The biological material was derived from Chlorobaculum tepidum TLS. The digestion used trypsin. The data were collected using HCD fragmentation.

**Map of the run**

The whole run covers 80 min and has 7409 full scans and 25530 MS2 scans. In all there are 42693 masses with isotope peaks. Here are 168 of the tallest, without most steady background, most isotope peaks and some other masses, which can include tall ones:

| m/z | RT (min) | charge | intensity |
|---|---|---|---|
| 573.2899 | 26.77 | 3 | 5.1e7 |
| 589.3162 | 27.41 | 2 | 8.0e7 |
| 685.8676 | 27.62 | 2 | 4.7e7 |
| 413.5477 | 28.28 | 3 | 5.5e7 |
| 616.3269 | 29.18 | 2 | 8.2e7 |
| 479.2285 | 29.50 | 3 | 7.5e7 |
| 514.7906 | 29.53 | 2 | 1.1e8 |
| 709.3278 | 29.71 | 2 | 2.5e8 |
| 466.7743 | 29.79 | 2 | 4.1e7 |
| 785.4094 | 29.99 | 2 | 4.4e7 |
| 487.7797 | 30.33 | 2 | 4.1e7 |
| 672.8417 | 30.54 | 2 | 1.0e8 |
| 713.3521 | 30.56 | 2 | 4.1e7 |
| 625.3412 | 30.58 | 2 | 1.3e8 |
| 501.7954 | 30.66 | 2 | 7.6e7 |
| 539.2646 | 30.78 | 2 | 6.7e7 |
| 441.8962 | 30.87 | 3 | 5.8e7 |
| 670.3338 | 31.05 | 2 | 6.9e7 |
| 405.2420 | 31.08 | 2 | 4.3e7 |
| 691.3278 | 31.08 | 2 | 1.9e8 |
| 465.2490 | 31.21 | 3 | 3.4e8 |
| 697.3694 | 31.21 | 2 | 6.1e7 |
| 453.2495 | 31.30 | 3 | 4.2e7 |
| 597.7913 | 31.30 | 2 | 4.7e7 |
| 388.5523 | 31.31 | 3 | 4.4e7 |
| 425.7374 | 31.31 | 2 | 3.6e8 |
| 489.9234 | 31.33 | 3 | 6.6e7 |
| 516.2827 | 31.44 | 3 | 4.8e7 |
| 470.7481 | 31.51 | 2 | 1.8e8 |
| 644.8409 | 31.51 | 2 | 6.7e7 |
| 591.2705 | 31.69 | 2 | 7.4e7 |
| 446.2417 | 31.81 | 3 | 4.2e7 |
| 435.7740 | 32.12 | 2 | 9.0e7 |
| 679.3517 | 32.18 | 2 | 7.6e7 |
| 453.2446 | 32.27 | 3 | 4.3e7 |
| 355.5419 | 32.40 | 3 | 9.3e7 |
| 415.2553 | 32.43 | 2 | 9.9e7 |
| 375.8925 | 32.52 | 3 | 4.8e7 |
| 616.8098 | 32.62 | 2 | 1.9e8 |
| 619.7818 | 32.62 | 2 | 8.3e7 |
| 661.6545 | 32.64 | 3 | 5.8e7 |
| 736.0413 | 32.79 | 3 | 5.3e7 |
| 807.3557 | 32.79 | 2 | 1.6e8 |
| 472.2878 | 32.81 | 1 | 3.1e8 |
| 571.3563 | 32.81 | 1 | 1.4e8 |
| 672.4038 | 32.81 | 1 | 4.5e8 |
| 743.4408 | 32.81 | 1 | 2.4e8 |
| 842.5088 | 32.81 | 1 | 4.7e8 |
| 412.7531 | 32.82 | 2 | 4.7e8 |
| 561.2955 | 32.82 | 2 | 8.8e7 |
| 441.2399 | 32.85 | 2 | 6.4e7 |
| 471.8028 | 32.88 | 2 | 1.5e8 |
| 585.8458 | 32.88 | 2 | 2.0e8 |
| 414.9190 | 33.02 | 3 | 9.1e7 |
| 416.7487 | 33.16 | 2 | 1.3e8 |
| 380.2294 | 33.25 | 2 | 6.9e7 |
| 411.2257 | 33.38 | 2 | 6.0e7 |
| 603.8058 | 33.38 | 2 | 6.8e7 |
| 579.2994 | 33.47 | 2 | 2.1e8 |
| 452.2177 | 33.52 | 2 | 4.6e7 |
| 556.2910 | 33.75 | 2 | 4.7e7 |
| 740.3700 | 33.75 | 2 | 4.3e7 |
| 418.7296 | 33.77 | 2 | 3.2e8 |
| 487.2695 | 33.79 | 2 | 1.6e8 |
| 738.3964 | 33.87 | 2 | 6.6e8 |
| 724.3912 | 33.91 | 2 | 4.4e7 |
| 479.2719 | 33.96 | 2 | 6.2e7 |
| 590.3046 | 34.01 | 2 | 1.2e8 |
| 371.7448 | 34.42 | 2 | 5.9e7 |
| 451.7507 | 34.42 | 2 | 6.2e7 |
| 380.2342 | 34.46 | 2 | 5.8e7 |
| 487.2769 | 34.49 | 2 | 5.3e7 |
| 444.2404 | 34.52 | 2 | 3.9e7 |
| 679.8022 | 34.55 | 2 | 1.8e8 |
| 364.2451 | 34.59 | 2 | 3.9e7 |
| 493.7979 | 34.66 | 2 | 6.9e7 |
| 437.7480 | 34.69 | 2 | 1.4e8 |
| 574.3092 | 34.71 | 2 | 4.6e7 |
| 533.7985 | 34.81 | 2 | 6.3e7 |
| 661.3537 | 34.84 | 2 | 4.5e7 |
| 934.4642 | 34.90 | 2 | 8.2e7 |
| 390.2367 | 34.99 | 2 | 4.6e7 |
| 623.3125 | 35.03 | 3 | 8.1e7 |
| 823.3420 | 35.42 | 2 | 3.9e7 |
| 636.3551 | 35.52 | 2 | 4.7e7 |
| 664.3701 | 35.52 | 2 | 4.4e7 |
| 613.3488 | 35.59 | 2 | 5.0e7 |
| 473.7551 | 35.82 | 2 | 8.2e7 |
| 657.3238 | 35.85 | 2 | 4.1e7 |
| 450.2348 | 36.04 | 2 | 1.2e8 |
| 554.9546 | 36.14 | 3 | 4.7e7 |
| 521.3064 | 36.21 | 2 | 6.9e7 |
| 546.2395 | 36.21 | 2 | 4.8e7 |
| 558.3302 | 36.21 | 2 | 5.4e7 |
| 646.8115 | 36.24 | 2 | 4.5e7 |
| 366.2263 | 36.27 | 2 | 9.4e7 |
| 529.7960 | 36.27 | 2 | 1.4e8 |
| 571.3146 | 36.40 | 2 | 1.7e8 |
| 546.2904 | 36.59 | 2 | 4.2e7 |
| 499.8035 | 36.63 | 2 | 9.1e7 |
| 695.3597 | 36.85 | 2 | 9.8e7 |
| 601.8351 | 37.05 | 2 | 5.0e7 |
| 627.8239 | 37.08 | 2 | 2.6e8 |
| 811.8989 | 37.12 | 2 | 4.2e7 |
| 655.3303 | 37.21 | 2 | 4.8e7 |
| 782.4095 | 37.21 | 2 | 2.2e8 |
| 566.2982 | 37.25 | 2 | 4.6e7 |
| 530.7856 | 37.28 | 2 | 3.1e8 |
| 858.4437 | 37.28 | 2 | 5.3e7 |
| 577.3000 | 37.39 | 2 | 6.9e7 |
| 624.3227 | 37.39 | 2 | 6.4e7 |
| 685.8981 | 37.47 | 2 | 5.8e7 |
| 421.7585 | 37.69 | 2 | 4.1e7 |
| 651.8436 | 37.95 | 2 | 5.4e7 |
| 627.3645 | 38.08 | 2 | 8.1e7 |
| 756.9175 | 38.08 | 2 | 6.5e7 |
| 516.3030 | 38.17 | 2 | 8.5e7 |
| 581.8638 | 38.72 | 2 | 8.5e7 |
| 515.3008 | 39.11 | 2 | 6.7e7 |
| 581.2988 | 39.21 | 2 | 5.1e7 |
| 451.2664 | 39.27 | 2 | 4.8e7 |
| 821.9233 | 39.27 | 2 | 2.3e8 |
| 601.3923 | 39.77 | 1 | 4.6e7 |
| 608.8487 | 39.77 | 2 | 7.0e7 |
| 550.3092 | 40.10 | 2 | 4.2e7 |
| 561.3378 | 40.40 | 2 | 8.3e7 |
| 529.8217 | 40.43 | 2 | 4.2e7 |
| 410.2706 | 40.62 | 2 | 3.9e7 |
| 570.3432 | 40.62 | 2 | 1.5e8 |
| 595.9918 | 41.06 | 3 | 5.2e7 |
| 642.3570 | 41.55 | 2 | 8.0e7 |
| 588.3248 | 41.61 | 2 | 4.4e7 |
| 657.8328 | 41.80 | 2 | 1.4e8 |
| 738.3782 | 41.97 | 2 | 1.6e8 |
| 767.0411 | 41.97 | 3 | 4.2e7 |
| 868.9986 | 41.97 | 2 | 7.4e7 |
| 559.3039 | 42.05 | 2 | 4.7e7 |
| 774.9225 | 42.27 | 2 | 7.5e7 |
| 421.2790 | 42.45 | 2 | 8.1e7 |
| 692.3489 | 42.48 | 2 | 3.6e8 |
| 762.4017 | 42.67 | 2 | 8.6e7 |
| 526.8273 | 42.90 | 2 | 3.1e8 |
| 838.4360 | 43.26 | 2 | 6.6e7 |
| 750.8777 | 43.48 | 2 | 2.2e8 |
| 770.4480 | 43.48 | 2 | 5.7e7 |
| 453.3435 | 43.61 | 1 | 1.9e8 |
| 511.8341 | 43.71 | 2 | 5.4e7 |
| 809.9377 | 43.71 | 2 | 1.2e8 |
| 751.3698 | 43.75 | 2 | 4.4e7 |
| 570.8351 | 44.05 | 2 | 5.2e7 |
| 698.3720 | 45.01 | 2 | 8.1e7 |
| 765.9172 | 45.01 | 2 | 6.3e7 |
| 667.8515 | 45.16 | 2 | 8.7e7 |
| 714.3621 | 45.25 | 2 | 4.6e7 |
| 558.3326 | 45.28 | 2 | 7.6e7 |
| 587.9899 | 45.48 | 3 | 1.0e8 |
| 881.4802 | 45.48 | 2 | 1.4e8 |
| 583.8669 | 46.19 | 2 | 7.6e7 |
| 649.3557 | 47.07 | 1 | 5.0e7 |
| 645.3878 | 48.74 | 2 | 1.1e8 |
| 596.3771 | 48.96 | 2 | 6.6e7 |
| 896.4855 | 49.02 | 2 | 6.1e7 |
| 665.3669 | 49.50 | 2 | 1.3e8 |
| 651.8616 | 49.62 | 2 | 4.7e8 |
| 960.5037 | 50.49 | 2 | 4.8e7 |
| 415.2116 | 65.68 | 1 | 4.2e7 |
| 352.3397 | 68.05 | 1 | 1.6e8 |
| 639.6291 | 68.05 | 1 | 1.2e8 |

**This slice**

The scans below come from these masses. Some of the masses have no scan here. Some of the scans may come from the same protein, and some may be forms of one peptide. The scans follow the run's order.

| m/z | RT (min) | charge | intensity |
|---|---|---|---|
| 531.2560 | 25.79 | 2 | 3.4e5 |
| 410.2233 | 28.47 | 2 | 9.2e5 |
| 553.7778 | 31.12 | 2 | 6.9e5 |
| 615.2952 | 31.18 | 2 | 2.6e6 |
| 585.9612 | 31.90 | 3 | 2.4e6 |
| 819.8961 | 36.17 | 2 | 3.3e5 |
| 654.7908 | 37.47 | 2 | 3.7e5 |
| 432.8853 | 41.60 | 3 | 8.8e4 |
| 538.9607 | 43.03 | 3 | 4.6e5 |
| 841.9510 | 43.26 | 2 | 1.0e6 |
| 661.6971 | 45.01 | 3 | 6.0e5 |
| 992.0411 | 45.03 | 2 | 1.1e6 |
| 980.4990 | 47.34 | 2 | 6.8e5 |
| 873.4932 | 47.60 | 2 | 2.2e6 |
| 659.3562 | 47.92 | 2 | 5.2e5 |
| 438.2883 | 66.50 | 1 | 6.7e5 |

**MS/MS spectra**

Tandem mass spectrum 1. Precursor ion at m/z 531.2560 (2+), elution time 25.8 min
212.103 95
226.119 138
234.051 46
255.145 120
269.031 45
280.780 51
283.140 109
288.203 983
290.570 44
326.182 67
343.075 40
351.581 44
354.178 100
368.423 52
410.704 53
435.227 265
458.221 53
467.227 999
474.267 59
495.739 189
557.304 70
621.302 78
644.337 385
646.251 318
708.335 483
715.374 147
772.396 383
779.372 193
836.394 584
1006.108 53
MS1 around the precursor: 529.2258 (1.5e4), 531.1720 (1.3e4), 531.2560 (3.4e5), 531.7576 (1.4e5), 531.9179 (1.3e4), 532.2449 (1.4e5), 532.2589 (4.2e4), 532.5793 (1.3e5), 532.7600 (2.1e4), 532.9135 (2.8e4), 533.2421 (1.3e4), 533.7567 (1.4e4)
Proposed sequence: AGPGASM(ox)ADLR [99%]
Identified fragments:
288.203	y2
474.267	y4
621.302	y5
708.335	y6
779.372	y7
836.394	y8
467.227	y9++
495.739	y10++
226.119	b3
283.140	b4
354.178	b5
557.304	y5-CH4SO
644.337	y6-CH4SO
715.374	y7-CH4SO
772.396	y8-CH4SO
435.227	y9-CH4SO++
458.221	y9-H2O++
255.145	a4
326.182	a5
212.103	internal GPG

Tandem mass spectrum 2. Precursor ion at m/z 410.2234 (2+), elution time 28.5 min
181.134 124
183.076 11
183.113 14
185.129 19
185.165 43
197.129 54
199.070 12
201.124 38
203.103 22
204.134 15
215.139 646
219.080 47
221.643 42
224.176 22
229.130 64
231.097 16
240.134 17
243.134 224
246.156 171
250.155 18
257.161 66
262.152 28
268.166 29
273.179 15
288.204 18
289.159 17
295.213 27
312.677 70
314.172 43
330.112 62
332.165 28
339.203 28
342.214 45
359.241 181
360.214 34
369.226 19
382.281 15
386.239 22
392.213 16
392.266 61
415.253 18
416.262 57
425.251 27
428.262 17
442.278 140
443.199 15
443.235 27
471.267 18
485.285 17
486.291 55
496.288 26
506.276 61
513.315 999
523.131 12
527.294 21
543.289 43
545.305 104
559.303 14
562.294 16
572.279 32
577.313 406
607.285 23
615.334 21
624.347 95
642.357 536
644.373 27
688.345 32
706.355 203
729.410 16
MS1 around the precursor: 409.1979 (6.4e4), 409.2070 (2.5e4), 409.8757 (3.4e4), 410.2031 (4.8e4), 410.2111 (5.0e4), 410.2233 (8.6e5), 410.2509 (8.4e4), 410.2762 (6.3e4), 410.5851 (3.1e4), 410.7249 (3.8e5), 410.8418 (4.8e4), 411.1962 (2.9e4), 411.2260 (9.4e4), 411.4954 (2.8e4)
Proposed sequence: LEAM(ox)LAR [99%]
Identified fragments:
246.156	y2
359.241	y3
506.276	y4
577.313	y5
289.159	y5++
706.355	y6
243.134	b2
314.172	b3
229.130	y2-NH3
342.214	y3-NH3
442.278	y4-CH4SO
513.315	y5-CH4SO
257.161	y5-CH4SO++
642.357	y6-CH4SO
688.345	y6-H2O
443.199	b4-H2O
215.139	a2
332.165	internal AM(ox)L

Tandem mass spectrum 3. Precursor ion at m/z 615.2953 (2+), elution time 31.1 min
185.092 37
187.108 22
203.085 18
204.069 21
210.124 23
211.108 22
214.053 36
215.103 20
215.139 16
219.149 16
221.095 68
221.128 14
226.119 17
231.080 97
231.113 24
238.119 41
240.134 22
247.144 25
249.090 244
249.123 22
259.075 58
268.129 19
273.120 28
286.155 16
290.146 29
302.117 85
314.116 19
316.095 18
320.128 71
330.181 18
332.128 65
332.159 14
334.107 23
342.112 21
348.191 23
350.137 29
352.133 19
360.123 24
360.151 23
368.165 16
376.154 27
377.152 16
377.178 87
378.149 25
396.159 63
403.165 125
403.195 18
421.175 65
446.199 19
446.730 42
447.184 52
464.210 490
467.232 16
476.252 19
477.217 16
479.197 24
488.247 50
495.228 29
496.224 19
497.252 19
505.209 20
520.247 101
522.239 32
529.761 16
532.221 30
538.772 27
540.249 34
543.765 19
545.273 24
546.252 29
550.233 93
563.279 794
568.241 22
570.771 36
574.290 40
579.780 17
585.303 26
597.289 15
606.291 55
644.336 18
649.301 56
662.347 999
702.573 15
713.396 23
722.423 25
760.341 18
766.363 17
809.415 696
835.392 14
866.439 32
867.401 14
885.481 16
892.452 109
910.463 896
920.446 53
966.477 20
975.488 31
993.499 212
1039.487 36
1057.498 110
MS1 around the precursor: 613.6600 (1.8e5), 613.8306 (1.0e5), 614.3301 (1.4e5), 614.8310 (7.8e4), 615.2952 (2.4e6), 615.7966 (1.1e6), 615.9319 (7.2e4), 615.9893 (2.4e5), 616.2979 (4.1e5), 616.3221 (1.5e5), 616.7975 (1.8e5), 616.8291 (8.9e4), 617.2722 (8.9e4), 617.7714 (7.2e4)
Proposed sequence: ATM(ox)TFVVSSDR [99%]
Identified fragments:
290.146	y2
377.178	y3
464.210	y4
563.279	y5
662.347	y6
809.415	y7
910.463	y8
1057.498	y9
579.780	y10++
320.128	b3
421.175	b4
568.241	b5
273.120	y2-NH3
360.151	y3-NH3
446.199	y4-H2O
447.184	y4-NH3
545.273	y5-H2O
546.252	y5-NH3
644.336	y6-H2O
892.452	y8-H2O
446.730	y8-H2O++
993.499	y9-CH4SO
1039.487	y9-H2O
520.247	y9-H2O++
570.771	y10-H2O++
302.117	b3-H2O
403.165	b4-H2O
550.233	b5-H2O
649.301	b6-H2O
540.249	a5
606.291	p-H2O++
187.108	internal VS
219.149	internal FV-CO
221.095	internal TM(ox)-CO
221.128	internal TF-CO
231.080	internal TM(ox)-H2O
231.113	internal TF-H2O
247.144	internal FV
249.090	internal TM(ox)
249.123	internal TF
330.181	internal TFV-H2O
332.128	internal TM(ox)T-H2O
348.191	internal TFV
350.137	internal TM(ox)T
378.149	internal M(ox)TF-H2O
396.159	internal M(ox)TF
495.228	internal M(ox)TFV

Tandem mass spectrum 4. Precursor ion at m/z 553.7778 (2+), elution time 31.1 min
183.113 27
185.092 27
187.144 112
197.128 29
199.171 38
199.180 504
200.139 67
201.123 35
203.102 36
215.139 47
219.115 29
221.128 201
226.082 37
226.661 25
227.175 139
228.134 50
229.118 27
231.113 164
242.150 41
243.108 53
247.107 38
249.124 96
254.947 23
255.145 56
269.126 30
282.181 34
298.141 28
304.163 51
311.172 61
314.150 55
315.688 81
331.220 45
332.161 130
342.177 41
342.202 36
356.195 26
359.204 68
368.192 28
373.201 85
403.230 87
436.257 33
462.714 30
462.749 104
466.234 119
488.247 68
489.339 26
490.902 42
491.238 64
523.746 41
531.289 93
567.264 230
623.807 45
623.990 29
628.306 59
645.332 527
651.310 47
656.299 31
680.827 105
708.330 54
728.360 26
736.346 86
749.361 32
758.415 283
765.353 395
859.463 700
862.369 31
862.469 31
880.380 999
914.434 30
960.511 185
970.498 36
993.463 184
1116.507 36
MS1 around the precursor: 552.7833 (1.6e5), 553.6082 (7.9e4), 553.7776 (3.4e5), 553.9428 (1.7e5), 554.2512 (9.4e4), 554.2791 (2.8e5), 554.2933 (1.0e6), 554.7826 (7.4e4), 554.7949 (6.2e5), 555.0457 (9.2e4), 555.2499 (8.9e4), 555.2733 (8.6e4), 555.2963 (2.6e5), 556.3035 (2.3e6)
Proposed sequence: LLDGGYESPR [99%]
Identified fragments:
359.204	y3
488.247	y4
651.310	y5
708.330	y6
765.353	y7
880.380	y8
993.463	y9
227.175	b2
342.202	b3
255.145	y2-NH3
342.177	y3-NH3
862.369	y8-H2O
914.434	b9-H2O
199.180	a2
Probably co-isolated: FTTINQVER, charge 2, m/z 554.29; its peaks: b2 249.124, y2 304.163, y3 403.230, y4 531.289, y5 645.332, y6 758.415, y7 859.463, y8 960.511

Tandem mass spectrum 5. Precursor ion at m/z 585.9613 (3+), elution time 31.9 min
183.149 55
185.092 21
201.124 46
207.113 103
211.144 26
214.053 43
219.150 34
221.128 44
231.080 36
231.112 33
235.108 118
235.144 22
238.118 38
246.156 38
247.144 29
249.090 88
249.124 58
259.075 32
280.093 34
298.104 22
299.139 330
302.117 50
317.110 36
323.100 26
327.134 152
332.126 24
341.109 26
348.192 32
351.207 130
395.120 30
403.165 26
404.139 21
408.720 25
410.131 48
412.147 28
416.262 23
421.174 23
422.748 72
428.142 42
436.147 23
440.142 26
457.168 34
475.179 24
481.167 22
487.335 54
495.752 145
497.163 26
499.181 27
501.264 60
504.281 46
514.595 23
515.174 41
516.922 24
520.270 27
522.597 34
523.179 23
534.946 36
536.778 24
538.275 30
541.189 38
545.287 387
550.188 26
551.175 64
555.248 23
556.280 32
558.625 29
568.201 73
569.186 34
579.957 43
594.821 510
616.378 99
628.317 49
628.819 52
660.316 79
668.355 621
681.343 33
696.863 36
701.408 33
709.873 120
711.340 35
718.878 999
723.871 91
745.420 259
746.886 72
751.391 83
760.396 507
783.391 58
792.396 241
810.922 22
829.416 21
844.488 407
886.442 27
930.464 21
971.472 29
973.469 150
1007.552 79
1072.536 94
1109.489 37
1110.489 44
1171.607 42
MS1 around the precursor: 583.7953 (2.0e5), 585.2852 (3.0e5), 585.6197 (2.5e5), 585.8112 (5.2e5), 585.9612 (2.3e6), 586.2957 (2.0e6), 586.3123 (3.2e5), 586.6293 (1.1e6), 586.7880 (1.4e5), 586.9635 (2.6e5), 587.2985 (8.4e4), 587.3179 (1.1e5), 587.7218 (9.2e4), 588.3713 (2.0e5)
Proposed sequence: ATM(ox)TFVVSSDREIQR [99%]
Identified fragments:
416.262	y3
701.408	y5
351.207	y5++
408.720	y6++
495.752	y8++
545.287	y9++
594.821	y10++
668.355	y11++
718.878	y12++
792.396	y13++
421.174	b4
886.442	y7-NH3
973.469	y8-NH3
1072.536	y9-NH3
536.778	y9-NH3++
1171.607	y10-NH3
709.873	y12-H2O++
760.396	y13-CH4SO++
783.391	y13-H2O++
302.117	b3-H2O
403.165	b4-H2O
579.957	p-H2O+++
219.150	internal FV-CO
221.128	internal TF-CO
231.080	internal TM(ox)-H2O
231.112	internal TF-H2O
247.144	internal FV
249.090	internal TM(ox)
249.124	internal TF
348.192	internal TFV

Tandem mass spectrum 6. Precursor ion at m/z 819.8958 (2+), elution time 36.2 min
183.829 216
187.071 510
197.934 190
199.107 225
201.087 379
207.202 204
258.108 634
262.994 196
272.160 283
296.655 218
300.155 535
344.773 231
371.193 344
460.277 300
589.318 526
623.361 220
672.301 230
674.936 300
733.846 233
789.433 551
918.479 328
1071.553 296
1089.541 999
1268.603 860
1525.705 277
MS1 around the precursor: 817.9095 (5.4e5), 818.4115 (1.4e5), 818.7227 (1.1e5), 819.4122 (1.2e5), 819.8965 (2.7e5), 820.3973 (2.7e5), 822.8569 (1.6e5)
Proposed sequence: no peptide assigned

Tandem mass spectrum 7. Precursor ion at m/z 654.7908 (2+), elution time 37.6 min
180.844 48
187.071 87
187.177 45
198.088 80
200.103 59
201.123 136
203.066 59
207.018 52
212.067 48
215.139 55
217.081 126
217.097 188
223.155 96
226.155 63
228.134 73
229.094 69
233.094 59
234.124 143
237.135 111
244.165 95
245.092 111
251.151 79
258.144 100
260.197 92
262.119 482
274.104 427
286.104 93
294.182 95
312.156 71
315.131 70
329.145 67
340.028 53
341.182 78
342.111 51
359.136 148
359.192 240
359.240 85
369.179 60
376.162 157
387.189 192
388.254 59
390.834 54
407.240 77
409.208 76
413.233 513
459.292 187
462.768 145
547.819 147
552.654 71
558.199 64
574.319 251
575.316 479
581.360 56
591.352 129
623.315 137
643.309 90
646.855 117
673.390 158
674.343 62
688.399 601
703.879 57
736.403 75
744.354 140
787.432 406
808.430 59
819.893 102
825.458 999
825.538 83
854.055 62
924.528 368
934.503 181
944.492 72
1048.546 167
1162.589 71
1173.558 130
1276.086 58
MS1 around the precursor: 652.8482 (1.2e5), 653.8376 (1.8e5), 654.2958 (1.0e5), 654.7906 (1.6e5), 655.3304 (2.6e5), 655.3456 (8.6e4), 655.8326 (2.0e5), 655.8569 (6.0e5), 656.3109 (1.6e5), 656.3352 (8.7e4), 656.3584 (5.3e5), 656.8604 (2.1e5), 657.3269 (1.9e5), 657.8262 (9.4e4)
Proposed sequence: DSTNFTYADFK [90%]
Identified fragments:
294.182	y2
409.208	y3
643.309	y5
744.354	y6
203.066	b2
286.104	b3-H2O
Probably co-isolated: FNNFNVDAQLK, charge 2, m/z 655.33; its peaks: y2 260.197, b2 262.119, b3 376.162, y3 388.254, y4 459.292, y5 574.319, y6 673.390, y7 787.432, y8 934.503, y9 1048.546, y10 1162.589

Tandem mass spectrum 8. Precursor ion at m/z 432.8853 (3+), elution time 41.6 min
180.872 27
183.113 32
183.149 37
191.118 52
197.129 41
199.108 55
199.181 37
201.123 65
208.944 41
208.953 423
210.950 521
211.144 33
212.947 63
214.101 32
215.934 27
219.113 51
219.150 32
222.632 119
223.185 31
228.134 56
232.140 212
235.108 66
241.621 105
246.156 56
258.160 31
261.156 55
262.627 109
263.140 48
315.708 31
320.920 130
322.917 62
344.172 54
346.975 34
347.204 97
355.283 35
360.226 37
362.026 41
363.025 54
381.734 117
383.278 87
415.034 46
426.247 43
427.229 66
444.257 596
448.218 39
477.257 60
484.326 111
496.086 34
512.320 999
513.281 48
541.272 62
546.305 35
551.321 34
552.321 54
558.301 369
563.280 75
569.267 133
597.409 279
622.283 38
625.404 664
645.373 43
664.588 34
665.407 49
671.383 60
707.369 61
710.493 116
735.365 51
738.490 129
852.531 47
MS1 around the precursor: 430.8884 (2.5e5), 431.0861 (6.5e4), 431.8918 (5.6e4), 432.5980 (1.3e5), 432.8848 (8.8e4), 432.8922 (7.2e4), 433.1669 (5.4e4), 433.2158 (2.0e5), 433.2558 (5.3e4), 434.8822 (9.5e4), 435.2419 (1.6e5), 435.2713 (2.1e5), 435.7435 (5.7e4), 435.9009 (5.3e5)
Proposed sequence: no peptide assigned
A peptide near this m/z would explain some peaks: RLIEIINPTAR, charge 3, m/z 432.60; its peaks: y2 246.156, y3 347.204, b3 383.278, y4 444.257, b4 512.320, y5 558.301, b5 625.404, y6 671.383, b6 738.490, b7 852.531

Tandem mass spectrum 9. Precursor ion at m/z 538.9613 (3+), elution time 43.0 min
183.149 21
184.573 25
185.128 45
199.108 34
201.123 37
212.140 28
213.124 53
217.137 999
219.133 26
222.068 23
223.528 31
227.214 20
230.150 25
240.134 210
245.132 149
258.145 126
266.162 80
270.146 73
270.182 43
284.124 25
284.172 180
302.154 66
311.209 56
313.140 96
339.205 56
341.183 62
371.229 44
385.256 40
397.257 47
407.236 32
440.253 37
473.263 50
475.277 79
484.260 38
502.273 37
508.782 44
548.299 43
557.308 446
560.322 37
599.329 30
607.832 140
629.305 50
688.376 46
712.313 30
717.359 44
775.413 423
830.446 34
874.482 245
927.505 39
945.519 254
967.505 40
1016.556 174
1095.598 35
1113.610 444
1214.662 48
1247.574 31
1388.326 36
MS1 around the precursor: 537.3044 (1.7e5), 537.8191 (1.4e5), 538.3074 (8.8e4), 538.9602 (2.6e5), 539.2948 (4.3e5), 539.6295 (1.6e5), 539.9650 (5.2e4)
Proposed sequence: MLGVTPAAVSQYLHK [99%]
Identified fragments:
284.172	y2
397.257	y3
560.322	y4
688.376	y5
775.413	y6
874.482	y7
945.519	y8
473.263	y8++
1016.556	y9
508.782	y9++
1113.610	y10
557.308	y10++
1214.662	y11
607.832	y11++
245.132	b2
302.154	b3
502.273	b5
599.329	b6
927.505	b10
266.162	y2-H2O
1095.598	y10-H2O
548.299	y10-H2O++
484.260	b5-H2O
217.137	a2
199.108	internal TP
201.123	internal VT
240.134	internal PAA
258.145	internal GVT
270.146	internal TPA
270.182	internal LGV
339.205	internal PAAV
341.183	internal TPAA
371.229	internal LGVT

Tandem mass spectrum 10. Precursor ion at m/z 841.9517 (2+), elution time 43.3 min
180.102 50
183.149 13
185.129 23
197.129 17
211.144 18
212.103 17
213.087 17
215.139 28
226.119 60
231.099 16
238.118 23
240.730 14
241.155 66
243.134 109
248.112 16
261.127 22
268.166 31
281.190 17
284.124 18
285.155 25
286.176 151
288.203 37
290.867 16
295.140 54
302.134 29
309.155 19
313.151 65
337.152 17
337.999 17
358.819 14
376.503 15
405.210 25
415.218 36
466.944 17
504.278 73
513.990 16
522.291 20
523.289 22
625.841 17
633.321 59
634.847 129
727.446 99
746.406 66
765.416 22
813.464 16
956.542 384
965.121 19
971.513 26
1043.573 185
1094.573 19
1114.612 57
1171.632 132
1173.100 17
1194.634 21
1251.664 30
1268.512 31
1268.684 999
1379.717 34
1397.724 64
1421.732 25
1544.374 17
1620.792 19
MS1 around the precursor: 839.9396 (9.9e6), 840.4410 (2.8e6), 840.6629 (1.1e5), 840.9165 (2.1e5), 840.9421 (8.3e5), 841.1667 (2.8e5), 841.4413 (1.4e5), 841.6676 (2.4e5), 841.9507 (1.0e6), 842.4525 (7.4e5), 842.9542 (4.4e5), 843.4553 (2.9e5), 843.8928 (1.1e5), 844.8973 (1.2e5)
Proposed sequence: TALEPGASPLLEVTER [98%]
Identified fragments:
405.210	y3
504.278	y4
633.321	y5
746.406	y6
956.542	y8
1043.573	y9
522.291	y9++
1114.612	y10
1171.632	y11
1268.684	y12
634.847	y12++
1397.724	y13
286.176	b3
415.218	b4
1251.664	y12-NH3
625.841	y12-H2O++
268.166	b3-H2O
183.149	internal PL-CO
185.129	internal AL
211.144	internal PL
213.087	internal TE-H2O
215.139	internal LE-CO
226.119	internal PGA
231.099	internal TE
243.134	internal LE
284.124	internal EPG
313.151	internal PGAS
523.289	internal PGASPL

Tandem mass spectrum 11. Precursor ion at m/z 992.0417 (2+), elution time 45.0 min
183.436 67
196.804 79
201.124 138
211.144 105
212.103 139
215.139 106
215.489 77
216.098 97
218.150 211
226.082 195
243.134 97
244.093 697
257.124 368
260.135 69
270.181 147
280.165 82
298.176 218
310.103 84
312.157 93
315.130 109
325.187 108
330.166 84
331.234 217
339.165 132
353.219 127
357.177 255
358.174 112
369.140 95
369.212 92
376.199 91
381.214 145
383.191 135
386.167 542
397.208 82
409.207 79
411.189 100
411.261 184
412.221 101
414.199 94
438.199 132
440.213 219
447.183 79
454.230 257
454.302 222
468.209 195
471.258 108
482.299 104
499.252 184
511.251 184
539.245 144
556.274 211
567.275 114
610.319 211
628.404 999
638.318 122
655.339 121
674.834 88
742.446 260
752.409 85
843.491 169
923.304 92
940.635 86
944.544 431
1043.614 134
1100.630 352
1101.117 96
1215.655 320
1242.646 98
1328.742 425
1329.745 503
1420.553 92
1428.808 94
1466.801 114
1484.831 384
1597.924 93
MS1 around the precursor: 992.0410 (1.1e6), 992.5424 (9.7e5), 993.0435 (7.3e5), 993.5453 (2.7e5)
Proposed sequence: AANELGVLDGVTTNPSLIAK [99%]
Identified fragments:
218.150	y2
331.234	y3
628.404	y6
742.446	y7
843.491	y8
944.544	y9
1043.614	y10
1100.630	y11
1215.655	y12
1328.742	y13
1484.831	y15
1597.924	y16
257.124	b3
386.167	b4
499.252	b5
556.274	b6
655.339	b7
201.124	y2-NH3
369.140	b4-NH3
539.245	b6-NH3
638.318	b7-NH3
358.174	a4
471.258	a5
212.103	internal NP
215.139	internal EL-CO
216.098	internal TN
226.082	internal NE-H2O
243.134	internal EL
244.093	internal NE
270.181	internal LGV
280.165	internal PSL-H2O
298.176	internal PSL
315.130	internal ANE
339.165	internal NEL-H2O
357.177	internal NEL
411.261	internal PSLI
412.221	internal NPSL
414.199	internal NELG
482.299	internal PSLIA
1329.745	y13 13C

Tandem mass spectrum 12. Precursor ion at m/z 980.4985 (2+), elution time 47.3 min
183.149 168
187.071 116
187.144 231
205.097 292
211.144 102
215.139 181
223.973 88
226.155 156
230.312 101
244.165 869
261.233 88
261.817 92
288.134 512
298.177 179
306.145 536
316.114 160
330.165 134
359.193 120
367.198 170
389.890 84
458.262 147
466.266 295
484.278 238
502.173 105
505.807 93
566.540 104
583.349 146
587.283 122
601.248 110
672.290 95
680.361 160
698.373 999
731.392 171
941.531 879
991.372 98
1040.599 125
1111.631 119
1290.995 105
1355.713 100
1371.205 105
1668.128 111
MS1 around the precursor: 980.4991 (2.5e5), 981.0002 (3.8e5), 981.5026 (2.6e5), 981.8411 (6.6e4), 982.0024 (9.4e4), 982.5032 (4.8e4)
Proposed sequence: GFTIDAEDAVPLSSVVDPK [99%]
Identified fragments:
244.165	y2
359.193	y3
458.262	y4
731.392	y7
941.531	y9
1040.599	y10
1111.631	y11
1355.713	y13
205.097	b2
306.145	b3
226.155	y2-H2O
288.134	b3-H2O
587.283	b6-H2O
183.149	internal PL-CO
187.071	internal DA
187.144	internal TI-CO
211.144	internal PL
215.139	internal TI
298.177	internal PLS
316.114	internal DAE
330.165	internal TID
484.278	internal PLSSV
583.349	internal PLSSVV

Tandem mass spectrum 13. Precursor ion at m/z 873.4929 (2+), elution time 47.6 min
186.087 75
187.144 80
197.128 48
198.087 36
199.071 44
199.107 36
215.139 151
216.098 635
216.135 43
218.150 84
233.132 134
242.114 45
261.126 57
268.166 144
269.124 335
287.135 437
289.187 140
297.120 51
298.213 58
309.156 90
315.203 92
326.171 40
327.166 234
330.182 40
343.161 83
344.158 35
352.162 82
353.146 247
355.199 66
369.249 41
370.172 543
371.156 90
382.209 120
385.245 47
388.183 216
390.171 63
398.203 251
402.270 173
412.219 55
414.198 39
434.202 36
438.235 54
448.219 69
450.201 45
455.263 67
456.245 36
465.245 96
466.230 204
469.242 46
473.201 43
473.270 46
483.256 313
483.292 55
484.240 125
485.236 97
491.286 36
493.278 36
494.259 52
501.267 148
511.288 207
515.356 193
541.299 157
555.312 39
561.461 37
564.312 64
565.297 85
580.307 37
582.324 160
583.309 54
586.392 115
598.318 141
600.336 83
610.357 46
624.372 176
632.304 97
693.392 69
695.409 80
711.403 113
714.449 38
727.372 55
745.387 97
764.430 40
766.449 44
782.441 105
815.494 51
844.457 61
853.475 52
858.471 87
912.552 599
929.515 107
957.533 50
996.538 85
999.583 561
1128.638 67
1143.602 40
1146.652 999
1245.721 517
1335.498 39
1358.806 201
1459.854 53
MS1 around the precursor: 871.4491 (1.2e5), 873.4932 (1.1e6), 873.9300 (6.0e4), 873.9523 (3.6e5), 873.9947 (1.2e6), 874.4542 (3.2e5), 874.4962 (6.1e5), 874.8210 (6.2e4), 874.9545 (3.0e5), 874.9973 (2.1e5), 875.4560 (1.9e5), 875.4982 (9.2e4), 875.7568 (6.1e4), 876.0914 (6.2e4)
Proposed sequence: TNATLVFSPTQALLAAK [99%]
Identified fragments:
218.150	y2
289.187	y3
402.270	y4
515.356	y5
586.392	y6
714.449	y7
815.494	y8
912.552	y9
999.583	y10
1146.652	y11
1245.721	y12
1358.806	y13
1459.854	y14
216.098	b2
287.135	b3
388.183	b4
501.267	b5
600.336	b6
385.245	y4-NH3
491.286	y10-H2O++
1128.638	y11-H2O
198.087	b2-H2O
199.071	b2-NH3
269.124	b3-H2O
370.172	b4-H2O
371.156	b4-NH3
483.256	b5-H2O
484.240	b5-NH3
582.324	b6-H2O
583.309	b6-NH3
473.270	a5
186.087	internal NA
187.144	internal TL-CO
197.128	internal TL-H2O
199.107	internal PT
215.139	internal TL
298.213	internal ALL
309.156	internal PTQ-H2O
327.166	internal PTQ
369.249	internal ALLA
398.203	internal PTQA
414.198	internal SPTQ
511.288	internal PTQAL
624.372	internal PTQALL

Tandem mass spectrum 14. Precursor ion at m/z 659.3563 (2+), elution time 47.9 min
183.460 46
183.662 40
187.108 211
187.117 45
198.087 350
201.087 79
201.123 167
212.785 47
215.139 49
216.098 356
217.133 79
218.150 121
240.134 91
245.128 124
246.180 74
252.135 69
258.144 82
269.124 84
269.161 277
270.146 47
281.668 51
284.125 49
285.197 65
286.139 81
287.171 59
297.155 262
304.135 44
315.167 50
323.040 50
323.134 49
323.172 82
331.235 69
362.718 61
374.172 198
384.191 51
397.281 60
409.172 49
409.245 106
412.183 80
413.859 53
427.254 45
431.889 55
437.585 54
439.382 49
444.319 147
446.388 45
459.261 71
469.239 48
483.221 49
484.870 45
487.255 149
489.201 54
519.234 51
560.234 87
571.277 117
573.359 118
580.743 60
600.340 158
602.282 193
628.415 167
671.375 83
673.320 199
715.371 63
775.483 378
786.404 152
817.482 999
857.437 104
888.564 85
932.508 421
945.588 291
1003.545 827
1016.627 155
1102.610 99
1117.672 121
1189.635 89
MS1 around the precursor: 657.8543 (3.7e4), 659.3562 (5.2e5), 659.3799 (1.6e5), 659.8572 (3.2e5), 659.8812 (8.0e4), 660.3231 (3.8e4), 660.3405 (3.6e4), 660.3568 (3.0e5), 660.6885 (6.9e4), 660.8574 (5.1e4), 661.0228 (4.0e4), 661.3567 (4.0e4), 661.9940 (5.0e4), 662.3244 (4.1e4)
Proposed sequence: GASVADPFELLAK [99%]
Identified fragments:
218.150	y2
331.235	y3
444.319	y4
573.359	y5
817.482	y7
409.245	y7++
932.508	y8
1003.545	y9
1102.610	y10
1189.635	y11
216.098	b3
315.167	b4
201.123	y2-NH3
198.087	b3-H2O
297.155	b4-H2O
483.221	b6-H2O
287.171	a4
187.108	internal SV
217.133	internal PF-CO
240.134	internal ASV-H2O
245.128	internal PF
258.144	internal ASV
284.125	internal ADP
286.139	internal VAD
374.172	internal PFE
427.254	internal ELLA
487.255	internal PFEL
489.201	internal DPFE
600.340	internal PFELL
671.375	internal PFELLA
Probably co-isolated: AETAGIFAVALVR, charge 2, m/z 659.38; its peaks: b2 201.087, y6 628.415, y7 775.483, y8 888.564, y9 945.588, y10 1016.627, y11 1117.672

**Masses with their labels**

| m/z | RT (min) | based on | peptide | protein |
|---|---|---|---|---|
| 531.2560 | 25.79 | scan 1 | AGPGASM(ox)ADLR | NYN domain-containing protein (Q8KAD8) |
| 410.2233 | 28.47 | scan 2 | LEAM(ox)LAR | NYN domain-containing protein (Q8KAD8) |
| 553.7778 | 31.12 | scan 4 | LLDGGYESPR | cobQ |
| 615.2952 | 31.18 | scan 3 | ATM(ox)TFVVSSDR | NYN domain-containing protein (Q8KAD8) |
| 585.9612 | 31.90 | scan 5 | ATM(ox)TFVVSSDREIQR | NYN domain-containing protein (Q8KAD8) |
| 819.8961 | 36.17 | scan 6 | no label | - |
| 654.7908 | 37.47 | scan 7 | DSTNFTYADFK | tal |
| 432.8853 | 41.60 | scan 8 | no label | - |
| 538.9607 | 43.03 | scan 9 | MLGVTPAAVSQYLHK | HTH cro/C1-type domain-containing protein (Q8KC65) |
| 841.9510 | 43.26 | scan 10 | TALEPGASPLLEVTER | cobQ |
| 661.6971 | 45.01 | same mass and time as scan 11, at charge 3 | AANELGVLDGVTTNPSLIAK | tal |
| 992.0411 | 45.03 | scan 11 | AANELGVLDGVTTNPSLIAK | tal |
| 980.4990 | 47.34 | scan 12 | GFTIDAEDAVPLSSVVDPK | cobQ |
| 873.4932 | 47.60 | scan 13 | TNATLVFSPTQALLAAK | tal |
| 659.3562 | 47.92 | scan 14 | GASVADPFELLAK | cobQ |
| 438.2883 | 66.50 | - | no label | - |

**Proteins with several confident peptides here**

- Scans 1, 2, 3 and 5: 4 peptides of NYN domain-containing protein (CT2225, Q8KAD8). These scans cover residues 24-34, 37-43 and 97-111 of its 176 residues.
- Scans 4, 10, 12 and 14: 4 peptides of Cobyric acid synthase (cobQ, Q8KDV6). These scans cover residues 228-246, 399-414 and 453-475 of its 500 residues.
- Scans 7, 11 and 13: 3 peptides of Probable transaldolase (tal, Q8KGF8). These scans cover residues 15-34, 38-48 and 112-128 of its 222 residues.